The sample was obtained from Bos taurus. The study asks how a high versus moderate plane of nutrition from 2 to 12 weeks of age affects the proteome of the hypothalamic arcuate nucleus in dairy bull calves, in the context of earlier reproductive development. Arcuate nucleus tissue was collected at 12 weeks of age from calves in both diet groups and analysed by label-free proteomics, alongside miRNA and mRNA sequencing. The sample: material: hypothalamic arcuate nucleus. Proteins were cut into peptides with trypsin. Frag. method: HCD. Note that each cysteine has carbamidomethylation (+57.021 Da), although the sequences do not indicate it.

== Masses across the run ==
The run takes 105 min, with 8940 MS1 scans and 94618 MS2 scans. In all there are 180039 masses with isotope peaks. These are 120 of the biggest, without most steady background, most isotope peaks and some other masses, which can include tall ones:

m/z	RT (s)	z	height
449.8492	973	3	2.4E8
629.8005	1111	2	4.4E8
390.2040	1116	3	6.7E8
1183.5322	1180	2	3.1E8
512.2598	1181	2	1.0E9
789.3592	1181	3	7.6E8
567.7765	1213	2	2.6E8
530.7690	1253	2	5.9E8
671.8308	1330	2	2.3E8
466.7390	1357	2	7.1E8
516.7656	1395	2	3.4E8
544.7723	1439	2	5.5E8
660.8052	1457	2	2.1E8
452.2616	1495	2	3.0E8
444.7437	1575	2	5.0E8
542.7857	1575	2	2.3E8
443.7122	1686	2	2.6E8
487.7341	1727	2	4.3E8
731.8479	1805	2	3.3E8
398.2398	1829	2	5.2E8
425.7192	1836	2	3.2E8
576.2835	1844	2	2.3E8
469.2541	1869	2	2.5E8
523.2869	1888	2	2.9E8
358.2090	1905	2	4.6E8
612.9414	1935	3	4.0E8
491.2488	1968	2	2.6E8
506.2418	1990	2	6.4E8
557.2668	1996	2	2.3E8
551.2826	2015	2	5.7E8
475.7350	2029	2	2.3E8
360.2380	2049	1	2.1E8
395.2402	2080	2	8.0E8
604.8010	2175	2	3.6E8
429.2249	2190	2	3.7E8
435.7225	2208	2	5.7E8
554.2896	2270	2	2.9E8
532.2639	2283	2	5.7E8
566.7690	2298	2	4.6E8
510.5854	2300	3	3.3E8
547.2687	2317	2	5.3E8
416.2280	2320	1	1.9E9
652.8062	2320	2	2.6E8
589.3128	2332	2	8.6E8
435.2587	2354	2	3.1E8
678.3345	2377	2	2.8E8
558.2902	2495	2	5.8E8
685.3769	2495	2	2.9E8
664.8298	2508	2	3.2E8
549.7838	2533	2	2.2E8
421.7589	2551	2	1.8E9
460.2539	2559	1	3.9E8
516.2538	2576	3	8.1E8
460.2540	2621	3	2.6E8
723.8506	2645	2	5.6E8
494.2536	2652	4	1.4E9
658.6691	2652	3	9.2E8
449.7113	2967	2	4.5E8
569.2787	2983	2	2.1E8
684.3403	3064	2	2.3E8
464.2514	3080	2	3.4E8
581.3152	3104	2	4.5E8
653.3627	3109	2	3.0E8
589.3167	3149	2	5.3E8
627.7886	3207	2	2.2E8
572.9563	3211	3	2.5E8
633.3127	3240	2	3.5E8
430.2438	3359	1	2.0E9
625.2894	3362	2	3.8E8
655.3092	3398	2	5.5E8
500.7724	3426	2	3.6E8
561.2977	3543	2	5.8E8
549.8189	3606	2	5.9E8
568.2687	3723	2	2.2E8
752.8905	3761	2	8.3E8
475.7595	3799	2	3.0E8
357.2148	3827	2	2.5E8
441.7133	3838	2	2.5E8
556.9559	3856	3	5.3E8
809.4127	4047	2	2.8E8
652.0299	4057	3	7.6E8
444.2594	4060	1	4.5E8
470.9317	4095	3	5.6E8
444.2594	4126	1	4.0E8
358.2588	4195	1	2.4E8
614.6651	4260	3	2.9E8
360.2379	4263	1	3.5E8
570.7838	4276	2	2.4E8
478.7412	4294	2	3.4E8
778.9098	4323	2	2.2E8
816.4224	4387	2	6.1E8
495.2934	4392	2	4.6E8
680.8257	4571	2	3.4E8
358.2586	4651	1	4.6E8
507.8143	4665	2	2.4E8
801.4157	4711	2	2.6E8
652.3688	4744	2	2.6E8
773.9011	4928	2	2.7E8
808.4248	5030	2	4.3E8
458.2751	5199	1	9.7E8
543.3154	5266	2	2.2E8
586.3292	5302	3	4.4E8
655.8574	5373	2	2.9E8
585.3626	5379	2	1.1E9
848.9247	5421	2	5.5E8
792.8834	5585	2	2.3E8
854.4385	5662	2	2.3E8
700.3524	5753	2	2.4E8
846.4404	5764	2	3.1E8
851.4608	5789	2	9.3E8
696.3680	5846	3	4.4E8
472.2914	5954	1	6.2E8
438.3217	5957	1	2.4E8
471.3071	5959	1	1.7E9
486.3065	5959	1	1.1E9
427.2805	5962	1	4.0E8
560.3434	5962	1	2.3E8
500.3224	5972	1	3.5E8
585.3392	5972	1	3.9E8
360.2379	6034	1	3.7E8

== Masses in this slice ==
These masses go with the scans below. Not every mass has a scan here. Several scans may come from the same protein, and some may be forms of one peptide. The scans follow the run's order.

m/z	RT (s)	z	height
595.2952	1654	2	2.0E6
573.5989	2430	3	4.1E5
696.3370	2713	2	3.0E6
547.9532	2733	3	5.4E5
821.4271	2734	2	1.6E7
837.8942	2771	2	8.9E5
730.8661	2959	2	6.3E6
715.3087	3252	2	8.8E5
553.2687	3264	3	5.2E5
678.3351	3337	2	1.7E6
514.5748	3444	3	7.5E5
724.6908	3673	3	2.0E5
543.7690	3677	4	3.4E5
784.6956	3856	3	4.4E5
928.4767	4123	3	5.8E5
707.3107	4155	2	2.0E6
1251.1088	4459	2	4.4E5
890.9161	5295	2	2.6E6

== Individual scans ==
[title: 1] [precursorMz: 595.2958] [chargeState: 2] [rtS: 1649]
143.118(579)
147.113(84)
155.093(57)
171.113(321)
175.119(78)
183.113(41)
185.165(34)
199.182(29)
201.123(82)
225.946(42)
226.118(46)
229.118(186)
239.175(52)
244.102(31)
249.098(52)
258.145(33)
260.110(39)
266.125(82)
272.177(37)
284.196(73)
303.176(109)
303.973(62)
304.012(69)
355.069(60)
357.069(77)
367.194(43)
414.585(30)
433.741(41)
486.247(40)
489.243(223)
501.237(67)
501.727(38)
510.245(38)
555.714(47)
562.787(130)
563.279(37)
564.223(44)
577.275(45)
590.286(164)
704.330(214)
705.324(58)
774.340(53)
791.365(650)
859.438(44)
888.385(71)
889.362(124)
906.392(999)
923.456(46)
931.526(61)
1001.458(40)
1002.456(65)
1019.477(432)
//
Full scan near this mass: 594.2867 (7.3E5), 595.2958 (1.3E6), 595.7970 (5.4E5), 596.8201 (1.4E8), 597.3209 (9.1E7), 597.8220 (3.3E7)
Peak annotations:
y1	175.119
y2	303.176
y4	489.243
y5	590.286
y6	704.330
y7	791.365
y8	906.392
y9	1019.477
y9^2	510.245
b2	171.113
b3	284.196
y7-17	774.340
y8-18	888.385
y8-17	889.362
y9-18	1001.458
y9-17	1002.456
y9-18^2	501.237
y9-17^2	501.727
a2	143.118
int ID-28	201.123
int ID	229.118
Proposed sequence: GIIDSNTGEQR - 0.99
Protein: a variant or close relative of Plasma membrane calcium-transporting ATPase 4 (ATP2B4, D3K0R6)

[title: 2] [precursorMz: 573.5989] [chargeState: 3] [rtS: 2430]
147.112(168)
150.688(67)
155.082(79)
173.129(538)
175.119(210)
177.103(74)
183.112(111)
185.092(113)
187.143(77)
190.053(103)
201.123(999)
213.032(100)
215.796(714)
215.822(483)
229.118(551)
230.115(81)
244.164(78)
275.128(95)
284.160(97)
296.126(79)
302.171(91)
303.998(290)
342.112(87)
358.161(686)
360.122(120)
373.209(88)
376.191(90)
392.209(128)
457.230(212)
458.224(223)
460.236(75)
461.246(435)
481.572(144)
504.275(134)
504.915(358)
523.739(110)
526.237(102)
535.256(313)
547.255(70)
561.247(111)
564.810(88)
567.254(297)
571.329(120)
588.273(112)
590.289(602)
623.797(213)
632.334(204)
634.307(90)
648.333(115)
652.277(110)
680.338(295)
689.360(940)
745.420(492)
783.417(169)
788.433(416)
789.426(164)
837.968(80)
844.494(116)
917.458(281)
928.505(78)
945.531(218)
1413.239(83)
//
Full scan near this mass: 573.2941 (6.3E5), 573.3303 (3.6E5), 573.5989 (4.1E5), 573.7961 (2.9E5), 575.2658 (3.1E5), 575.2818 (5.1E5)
Peak annotations:
y1	175.119
y4	376.191
y6	652.277
y10^2	523.739
y11^2	567.254
y12^2	623.797
y13^2	680.338
y15^3	535.256
b3	360.122
y6-64	588.273
b3-64	296.126
b3-18	342.112
a2	185.092
Proposed sequence: DPM(+15.99)LLSGTHVM(+15.99)EGSGR - 0.90
Protein: Plasma membrane calcium-transporting ATPase 4 (ATP2B4, D3K0R6)
Likely co-fragmented peptide: DLEVVEGSAAR, charge 2, m/z 573.29; its peaks: b2 229.118, b3 358.161, b4 457.230, y5 461.246, y6 590.289, y7 689.360

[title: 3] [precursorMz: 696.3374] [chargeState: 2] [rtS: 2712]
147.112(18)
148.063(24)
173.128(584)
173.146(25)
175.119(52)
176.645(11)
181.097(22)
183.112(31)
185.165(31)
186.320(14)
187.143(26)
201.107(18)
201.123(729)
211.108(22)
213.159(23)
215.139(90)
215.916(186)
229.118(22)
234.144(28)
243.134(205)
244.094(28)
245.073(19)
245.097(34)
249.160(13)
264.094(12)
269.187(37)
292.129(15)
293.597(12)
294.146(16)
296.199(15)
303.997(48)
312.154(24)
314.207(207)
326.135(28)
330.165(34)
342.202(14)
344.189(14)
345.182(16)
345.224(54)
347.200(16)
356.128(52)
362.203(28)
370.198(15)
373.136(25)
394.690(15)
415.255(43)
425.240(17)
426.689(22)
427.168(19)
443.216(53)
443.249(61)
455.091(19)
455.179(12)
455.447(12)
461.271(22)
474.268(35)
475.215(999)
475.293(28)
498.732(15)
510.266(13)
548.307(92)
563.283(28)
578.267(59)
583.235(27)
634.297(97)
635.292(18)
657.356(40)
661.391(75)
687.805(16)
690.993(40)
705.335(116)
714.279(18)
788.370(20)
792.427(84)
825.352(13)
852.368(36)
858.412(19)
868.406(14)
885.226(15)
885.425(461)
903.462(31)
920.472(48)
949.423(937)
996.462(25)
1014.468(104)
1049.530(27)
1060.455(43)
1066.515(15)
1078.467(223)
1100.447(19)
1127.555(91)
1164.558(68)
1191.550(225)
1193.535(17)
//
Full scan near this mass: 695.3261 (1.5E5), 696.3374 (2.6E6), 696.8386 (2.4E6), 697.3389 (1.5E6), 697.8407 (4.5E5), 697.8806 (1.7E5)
Peak annotations:
y1	175.119
y3	345.224
y4	474.268
y5	634.297
y6	705.335
y7	852.368
y7^2	426.689
y8	949.423
y8^2	475.215
y9	1078.467
y10	1191.550
b2	201.123
b3	314.207
b4	443.249
y7-64	788.370
y7-64^2	394.690
y8-64	885.425
y8-64^2	443.216
y9-64	1014.468
y9-18	1060.455
y10-64	1127.555
b2-18	183.112
b3-18	296.199
b4-18	425.240
a2	173.128
a4	415.255
int VI-28	185.165
int VI	213.159
int IE-28	215.139
int IE	243.134
int PM(+15.99)	245.097
int VIE	342.202
Proposed sequence: TVIEPM(+15.99)ACEGLR - 0.99
Protein: Plasma membrane calcium-transporting ATPase 4 (ATP2B4, D3K0R6)
Likely co-fragmented peptide: EVDEQMLSVQSK, charge 2, m/z 696.84; its peaks: y1 147.112, b2 229.118, y2 234.144, y3 362.203, y4 461.271, y5 548.307, y6 661.391, y7 792.427, y9 1049.530, y10 1164.558

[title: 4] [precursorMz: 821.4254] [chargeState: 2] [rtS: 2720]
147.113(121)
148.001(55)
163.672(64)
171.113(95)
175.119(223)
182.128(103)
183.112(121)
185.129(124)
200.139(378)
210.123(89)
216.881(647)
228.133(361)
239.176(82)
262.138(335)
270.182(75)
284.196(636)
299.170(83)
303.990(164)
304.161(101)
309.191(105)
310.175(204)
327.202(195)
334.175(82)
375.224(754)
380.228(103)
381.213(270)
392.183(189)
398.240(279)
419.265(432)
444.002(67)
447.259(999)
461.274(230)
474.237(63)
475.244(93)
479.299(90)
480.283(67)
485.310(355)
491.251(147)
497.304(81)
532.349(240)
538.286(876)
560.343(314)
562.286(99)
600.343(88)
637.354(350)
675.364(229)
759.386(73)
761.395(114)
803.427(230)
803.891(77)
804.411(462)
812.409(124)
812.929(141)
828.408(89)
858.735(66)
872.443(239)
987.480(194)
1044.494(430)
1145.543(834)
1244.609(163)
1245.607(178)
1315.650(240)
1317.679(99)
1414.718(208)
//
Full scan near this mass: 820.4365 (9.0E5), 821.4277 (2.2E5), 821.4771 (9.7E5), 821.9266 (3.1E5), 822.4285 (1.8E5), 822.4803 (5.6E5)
Peak annotations:
y1	147.113
y5	485.310
y6	600.343
y9	872.443
y10	987.480
y11	1044.494
y12	1145.543
y13	1244.609
y14	1315.650
y15	1414.718
b2	228.133
b3	327.202
b4	398.240
b5	497.304
b2-18	210.123
b3-18	309.191
b3-17	310.175
b4-18	380.228
b4-17	381.213
b5-18	479.299
b5-17	480.283
a2	200.139
precursor-18^2	812.409
int VVA	270.182
y13 isotope	1245.607
Proposed sequence: QVVAVTGDGTNDGPALK - 0.99
Protein: Plasma membrane calcium-transporting ATPase 4 (ATP2B4, D3K0R6)

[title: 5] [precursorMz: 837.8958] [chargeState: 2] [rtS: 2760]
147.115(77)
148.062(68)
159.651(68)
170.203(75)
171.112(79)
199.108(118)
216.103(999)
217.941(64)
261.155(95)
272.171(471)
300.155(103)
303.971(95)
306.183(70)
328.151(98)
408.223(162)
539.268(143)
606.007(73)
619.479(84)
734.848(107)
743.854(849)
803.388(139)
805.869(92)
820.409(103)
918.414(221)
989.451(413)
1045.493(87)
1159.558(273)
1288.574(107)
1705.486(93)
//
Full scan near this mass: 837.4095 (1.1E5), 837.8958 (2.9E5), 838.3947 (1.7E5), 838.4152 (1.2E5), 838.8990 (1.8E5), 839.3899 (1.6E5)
Peak annotations:
y1	147.115
y7	803.388
y8	918.414
y9	989.451
y11	1159.558
y14^2	743.854
y14-18^2	734.848
int EGL	300.155
int PTE	328.151
Proposed sequence: TSPTEGLADNANDLEK - 0.90
Protein: a variant or close relative of Plasma membrane calcium-transporting ATPase 4 (ATP2B4, D3K0R6)

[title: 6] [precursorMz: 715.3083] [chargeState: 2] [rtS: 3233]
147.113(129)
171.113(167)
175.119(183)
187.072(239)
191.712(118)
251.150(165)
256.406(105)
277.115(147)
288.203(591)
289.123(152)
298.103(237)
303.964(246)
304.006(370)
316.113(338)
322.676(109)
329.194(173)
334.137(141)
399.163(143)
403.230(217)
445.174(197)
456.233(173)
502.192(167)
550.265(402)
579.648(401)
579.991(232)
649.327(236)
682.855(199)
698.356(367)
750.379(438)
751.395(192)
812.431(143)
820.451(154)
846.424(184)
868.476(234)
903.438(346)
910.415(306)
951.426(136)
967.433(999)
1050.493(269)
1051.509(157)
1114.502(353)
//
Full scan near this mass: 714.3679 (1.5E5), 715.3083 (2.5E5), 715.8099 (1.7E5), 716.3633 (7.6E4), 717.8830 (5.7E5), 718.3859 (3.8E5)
Peak annotations:
y1	175.119
y2	288.203
y3	403.230
y4	550.265
y6	750.379
y7	910.415
y8	967.433
y9	1114.502
b2	187.072
b3	316.113
y8-64	903.438
b3-18	298.103
b4-18	445.174
b5-18	502.192
int GEF	334.137
Proposed sequence: EGEFGCTVM(+15.99)DLR - 0.99
Protein: Plasma membrane calcium-transporting ATPase 4 (ATP2B4, D3K0R6)

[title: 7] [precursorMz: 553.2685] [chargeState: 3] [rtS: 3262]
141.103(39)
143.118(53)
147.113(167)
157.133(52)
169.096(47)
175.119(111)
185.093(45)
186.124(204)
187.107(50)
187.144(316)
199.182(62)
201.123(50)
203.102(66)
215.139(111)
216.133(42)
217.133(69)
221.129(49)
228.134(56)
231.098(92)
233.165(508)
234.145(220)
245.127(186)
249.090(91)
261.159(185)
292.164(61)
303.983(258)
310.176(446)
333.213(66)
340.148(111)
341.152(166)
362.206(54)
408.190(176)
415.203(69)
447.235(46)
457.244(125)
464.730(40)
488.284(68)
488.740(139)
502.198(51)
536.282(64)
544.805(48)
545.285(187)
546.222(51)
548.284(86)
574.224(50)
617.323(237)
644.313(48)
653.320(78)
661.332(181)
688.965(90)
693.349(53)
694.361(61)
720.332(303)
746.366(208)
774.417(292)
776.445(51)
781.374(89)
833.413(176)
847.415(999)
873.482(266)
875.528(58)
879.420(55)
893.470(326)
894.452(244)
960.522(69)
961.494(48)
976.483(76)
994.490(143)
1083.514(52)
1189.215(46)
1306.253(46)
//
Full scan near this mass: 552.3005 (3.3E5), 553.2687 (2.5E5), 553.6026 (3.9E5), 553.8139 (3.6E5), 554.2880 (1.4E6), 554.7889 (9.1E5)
Peak annotations:
y1	147.113
y2	310.176
y4	548.284
y6	720.332
y7	833.413
y9	1083.514
b2	249.090
y2-18	292.164
b2-64	185.093
b6-18	644.313
Proposed sequence: M(+15.99)TVVQSYLGDTHYK - 0.90
Protein: a variant or close relative of Plasma membrane calcium-transporting ATPase 4 (ATP2B4, D3K0R6)
Likely co-fragmented peptide: REDLFIVSK, charge 2, m/z 553.81; its peaks: y2 234.145, y3 333.213, b5 661.332, b6 774.417, b7 873.482, b8 960.522

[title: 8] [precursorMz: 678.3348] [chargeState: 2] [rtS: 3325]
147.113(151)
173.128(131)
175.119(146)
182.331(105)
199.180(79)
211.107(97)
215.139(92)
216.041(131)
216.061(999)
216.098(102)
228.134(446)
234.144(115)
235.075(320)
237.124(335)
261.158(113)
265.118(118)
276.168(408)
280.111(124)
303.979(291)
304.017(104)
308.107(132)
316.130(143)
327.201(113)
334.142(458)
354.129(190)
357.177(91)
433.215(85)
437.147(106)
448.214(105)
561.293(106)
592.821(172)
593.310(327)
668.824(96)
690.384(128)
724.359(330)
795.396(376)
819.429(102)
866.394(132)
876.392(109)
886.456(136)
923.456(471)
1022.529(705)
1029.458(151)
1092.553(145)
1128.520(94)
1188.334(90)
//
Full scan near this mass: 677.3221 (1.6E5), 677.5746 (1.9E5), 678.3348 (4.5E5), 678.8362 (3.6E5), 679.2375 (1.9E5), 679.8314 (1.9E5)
Peak annotations:
y1	175.119
y2	276.168
y4	448.214
y5	561.293
y6	724.359
y7	795.396
y8	923.456
y9	1022.529
b2	235.075
b3	334.142
b4	433.215
b3-18	316.130
int VVQ	327.201
Proposed sequence: M(+15.99)SVVQAYIGDTR - 0.99
Protein: Plasma membrane calcium-transporting ATPase 4 (ATP2B4, D3K0R6)

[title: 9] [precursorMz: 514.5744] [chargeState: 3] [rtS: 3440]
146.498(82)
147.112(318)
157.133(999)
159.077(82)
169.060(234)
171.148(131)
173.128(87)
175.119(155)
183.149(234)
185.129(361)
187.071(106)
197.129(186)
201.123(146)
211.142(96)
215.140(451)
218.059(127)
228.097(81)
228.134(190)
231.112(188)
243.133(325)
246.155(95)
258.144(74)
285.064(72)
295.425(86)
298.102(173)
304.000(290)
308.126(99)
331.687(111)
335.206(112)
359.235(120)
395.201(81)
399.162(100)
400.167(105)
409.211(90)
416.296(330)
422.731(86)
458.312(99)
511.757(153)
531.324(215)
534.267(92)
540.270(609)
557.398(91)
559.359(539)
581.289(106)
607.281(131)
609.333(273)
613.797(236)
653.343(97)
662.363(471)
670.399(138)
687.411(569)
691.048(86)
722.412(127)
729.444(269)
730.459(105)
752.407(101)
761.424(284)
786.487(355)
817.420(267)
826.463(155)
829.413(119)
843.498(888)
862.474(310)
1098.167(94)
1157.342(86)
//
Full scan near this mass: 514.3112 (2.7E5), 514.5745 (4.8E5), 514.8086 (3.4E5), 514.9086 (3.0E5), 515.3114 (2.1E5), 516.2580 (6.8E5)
Compared with scan 6, the neutral mass is about 112.10 Da heavier. Recurring here: that scan's b2. Moved by the same mass: scan 6's y4 to 662.363 (y5 here), y6 to 862.474 (y7 here).
Peak annotations:
y1	147.112
y3	416.296
y4	531.324
y5	662.363
y5^2	331.687
y6	761.424
y7	862.474
y8^2	511.757
y9^2	540.270
y10^2	613.797
b2	187.071
y7-18^2	422.731
b2-18	169.060
b3-18	298.102
a2	159.077
Proposed sequence: EGEFGCTVMDLRK - 0.99
Protein: Plasma membrane calcium-transporting ATPase 4 (ATP2B4, D3K0R6)

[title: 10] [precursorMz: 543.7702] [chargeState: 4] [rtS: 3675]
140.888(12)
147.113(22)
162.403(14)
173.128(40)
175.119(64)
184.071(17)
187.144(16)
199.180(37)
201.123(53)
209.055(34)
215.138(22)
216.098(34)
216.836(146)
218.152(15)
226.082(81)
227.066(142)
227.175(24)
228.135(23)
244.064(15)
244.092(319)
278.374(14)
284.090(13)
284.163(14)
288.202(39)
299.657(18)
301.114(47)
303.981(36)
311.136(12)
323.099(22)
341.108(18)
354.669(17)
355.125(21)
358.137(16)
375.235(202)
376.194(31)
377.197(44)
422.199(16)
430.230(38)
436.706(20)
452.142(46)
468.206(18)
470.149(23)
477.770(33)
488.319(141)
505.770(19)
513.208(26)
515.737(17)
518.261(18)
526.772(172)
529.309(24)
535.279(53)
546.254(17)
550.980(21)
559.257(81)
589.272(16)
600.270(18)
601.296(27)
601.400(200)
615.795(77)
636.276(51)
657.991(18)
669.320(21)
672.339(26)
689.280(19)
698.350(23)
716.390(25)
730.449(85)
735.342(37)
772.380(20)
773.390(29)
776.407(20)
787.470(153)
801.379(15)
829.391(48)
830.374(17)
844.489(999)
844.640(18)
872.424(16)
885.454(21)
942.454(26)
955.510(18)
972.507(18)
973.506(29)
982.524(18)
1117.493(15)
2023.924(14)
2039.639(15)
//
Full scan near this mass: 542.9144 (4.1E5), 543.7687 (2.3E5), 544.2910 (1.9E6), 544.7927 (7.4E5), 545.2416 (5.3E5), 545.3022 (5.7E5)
Peak annotations:
y1	175.119
y4	376.194
y6	636.276
y7	735.342
y8^2	436.706
y10^2	515.737
y11	1117.493
y11^2	559.257
y12^2	615.795
y13^2	672.339
y18^3	657.991
b2	201.123
b5	601.296
b6	698.350
b7	829.391
b8	942.454
a2	173.128
Proposed sequence: SLERDPMLLSGTHVMEGSGR - 0.90
Protein: Plasma membrane calcium-transporting ATPase 4 (ATP2B4, D3K0R6)

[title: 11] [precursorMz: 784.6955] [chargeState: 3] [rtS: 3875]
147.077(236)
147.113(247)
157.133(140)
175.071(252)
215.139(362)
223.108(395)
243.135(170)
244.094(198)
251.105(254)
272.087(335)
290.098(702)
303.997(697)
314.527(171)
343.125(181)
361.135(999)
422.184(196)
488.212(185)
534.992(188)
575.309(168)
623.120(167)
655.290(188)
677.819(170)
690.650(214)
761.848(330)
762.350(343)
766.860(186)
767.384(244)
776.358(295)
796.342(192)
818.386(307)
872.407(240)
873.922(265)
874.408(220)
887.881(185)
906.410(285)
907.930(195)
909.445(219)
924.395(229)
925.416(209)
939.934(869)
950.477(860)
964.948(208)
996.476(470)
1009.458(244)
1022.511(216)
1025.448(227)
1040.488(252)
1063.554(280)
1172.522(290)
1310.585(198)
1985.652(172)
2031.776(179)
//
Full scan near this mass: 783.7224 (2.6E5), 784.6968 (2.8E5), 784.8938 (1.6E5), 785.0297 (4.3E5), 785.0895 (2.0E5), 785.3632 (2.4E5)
Peak annotations:
y3	422.184
y6	796.342
y9	1009.458
y10	1172.522
y11^2	655.290
y13^2	761.848
y14^2	818.386
y16^2	939.934
y17^2	996.476
b2	175.071
b3	290.098
b4	361.135
y16-64^2	907.930
b3-18	272.087
b4-18	343.125
a2	147.077
y13^2 isotope	762.350
Proposed sequence: SSDAIDQINVHYGGVM(+15.99)NLCSR - 0.99
Protein: Plasma membrane calcium-transporting ATPase 4 (ATP2B4, D3K0R6)

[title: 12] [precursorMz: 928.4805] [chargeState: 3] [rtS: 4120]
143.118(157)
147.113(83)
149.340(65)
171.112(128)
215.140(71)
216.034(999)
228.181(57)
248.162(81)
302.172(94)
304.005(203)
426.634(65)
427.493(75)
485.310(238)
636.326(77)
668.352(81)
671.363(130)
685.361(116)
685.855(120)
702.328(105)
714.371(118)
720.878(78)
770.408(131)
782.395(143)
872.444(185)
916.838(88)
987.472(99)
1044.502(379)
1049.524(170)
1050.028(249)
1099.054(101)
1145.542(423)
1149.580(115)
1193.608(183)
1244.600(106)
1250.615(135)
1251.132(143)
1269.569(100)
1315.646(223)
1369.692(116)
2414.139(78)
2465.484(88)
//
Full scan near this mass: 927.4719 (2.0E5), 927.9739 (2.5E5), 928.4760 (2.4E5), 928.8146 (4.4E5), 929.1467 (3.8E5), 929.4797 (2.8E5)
Relative to scan 4, this peptide measures about 1141.58 Da heavier. The peaks in common include that scan's y1, y5, y9, y10, y11, y12, y13 and y14. Moved by the same mass: that scan's b2 to 1369.692 (b13 here).
Peak annotations:
y1	147.113
y5	485.310
y7	714.371
y9	872.444
y10	987.472
y11	1044.502
y12	1145.542
y13	1244.600
y14	1315.646
y21^2	1049.524
y22^2	1099.054
y23^2	1149.580
y25^2	1250.615
b2	171.112
b13	1369.692
b13^2	685.361
b15^2	770.408
b7-18	668.352
a2	143.118
y21^2 isotope	1050.028
Proposed sequence: GIIDSTVGDQRQVVAVTGDGTNDGPALK - 0.99
Protein: Plasma membrane calcium-transporting ATPase 4 (ATP2B4, D3K0R6)

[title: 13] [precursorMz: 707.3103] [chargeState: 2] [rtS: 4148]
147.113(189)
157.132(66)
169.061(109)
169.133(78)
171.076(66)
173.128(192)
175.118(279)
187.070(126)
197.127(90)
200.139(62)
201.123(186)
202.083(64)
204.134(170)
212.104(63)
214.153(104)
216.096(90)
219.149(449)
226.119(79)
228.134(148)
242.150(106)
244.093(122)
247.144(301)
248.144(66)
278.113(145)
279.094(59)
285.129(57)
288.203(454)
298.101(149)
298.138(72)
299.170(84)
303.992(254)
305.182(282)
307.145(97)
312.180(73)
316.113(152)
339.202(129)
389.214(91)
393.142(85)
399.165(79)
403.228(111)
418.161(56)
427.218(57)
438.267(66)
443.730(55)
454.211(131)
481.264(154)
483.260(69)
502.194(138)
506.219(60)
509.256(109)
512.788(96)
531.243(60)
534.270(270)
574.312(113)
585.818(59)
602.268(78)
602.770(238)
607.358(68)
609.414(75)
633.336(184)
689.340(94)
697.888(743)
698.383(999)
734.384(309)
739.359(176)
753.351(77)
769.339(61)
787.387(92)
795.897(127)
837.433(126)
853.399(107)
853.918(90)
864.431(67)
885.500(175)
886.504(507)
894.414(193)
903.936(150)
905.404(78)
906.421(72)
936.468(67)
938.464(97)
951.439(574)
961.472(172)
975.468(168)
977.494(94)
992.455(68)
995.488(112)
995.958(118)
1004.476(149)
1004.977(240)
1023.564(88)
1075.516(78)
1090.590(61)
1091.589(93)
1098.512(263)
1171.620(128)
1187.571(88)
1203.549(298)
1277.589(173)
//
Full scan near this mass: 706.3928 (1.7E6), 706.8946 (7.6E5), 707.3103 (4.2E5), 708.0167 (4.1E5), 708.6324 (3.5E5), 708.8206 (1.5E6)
Compared with scan 6, the neutral mass is about 16.00 Da lighter. The peaks in common include that scan's b2, b3, y1, y2 and y3. Shifted by that mass: scan 6's y4 to 534.270, y6 to 734.384, y7 to 894.414, y8 to 951.439, y9 to 1098.512.
Peak annotations:
y1	175.118
y2	288.203
y3	403.228
y4	534.270
y5	633.336
y6	734.384
y7	894.414
y8	951.439
y9	1098.512
b2	187.070
b3	316.113
b2-18	169.061
b3-18	298.101
b5-18	502.194
Proposed sequence: EGEFGCTVMDLR - 0.99
Protein: Plasma membrane calcium-transporting ATPase 4 (ATP2B4, D3K0R6)

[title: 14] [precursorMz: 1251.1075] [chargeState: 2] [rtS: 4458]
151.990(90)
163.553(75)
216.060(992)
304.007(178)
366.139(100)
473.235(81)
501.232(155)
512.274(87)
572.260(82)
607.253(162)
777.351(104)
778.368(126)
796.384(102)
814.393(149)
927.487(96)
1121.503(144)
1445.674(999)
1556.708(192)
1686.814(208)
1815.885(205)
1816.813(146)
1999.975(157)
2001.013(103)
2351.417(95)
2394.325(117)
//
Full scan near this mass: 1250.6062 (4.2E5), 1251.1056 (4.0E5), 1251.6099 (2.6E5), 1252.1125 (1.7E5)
Peak annotations:
y5	607.253
y7	777.351
y10	1121.503
y13	1445.674
y15	1686.814
y16	1815.885
y18	1999.975
b5	501.232
b6	572.260
b8	814.393
b9	927.487
y14-17	1556.708
y14-18^2	778.368
b8-18	796.384
a5	473.235
Proposed sequence: TQDGVALEIQPLNSQEGIDSEEK at M+1 - 0.90
Protein: Plasma membrane calcium-transporting ATPase 4 (ATP2B4, D3K0R6)

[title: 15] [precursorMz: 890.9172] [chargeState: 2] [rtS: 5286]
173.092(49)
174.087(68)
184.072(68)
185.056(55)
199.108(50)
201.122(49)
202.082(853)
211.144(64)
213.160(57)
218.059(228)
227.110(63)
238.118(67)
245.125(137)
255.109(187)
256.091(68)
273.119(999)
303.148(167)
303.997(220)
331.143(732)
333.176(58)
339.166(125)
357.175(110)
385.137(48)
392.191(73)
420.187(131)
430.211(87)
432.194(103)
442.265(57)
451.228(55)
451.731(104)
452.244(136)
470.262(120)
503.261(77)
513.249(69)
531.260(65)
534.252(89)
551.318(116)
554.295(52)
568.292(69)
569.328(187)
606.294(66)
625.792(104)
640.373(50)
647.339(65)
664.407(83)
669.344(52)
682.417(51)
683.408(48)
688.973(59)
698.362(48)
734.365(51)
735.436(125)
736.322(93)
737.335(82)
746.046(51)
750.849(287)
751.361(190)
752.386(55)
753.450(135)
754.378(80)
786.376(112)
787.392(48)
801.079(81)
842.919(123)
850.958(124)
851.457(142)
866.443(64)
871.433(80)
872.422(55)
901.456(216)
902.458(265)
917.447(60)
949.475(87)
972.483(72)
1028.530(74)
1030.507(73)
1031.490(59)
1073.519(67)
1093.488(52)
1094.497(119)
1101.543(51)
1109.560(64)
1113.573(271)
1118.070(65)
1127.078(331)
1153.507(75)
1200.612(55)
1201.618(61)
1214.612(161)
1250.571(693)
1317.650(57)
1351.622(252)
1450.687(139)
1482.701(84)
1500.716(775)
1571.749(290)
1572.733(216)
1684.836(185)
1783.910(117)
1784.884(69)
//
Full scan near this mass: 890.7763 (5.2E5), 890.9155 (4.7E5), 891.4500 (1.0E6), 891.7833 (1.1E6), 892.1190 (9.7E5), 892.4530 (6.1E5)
Peak annotations:
y3	333.176
y5	606.294
y7	866.443
y11	1250.571
y11^2	625.792
y12	1351.622
y13	1450.687
b2	218.059
b3	331.143
b4	430.211
b5	531.260
b5-18	513.249
a3	303.148
a5	503.261
int PGDD	385.137
Proposed sequence: CGIVTPGDDFLCLEGK - 0.99
Protein: Plasma membrane calcium-transporting ATPase 4 (ATP2B4, D3K0R6)
Likely co-fragmented peptide: NSAFPTGTIVLAPSGWTTHSISNGEK, charge 3, m/z 891.45; its peaks: b2 202.082, b3 273.119, b4 420.187, y5 534.252, y6 647.339, y7 734.365, y10 1073.519, y14 1500.716, y15 1571.749, y16 1684.836

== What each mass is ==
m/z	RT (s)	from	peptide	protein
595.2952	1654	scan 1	GIIDSNTGEQR	a variant or close relative of ATP2B4
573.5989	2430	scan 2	DPM(+15.99)LLSGTHVM(+15.99)EGSGR	ATP2B4
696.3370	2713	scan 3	TVIEPM(+15.99)ACEGLR	ATP2B4
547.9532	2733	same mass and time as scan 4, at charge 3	QVVAVTGDGTNDGPALK	ATP2B4
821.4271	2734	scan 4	QVVAVTGDGTNDGPALK	ATP2B4
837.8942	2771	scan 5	TSPTEGLADNANDLEK	a variant or close relative of ATP2B4
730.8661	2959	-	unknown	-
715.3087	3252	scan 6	EGEFGCTVM(+15.99)DLR	ATP2B4
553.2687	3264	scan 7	M(+15.99)TVVQSYLGDTHYK	a variant or close relative of ATP2B4
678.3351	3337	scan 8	M(+15.99)SVVQAYIGDTR	ATP2B4
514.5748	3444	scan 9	EGEFGCTVMDLRK	ATP2B4
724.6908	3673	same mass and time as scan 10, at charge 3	SLERDPMLLSGTHVMEGSGR	ATP2B4
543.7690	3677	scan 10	SLERDPMLLSGTHVMEGSGR	ATP2B4
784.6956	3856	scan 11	SSDAIDQINVHYGGVM(+15.99)NLCSR	ATP2B4
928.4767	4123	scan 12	GIIDSTVGDQRQVVAVTGDGTNDGPALK	ATP2B4
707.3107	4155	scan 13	EGEFGCTVMDLR	ATP2B4
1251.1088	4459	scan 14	TQDGVALEIQPLNSQEGIDSEEK at M+1	ATP2B4
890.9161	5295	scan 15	CGIVTPGDDFLCLEGK	ATP2B4

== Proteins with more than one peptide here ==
- Scans 1, 2, 3, 4, 5, 6, 7, 8, 9, 10, 11, 12, 13, 14 and 15: 14 peptides of Plasma membrane calcium-transporting ATPase 4 (ATP2B4, D3K0R6) or of its close relatives.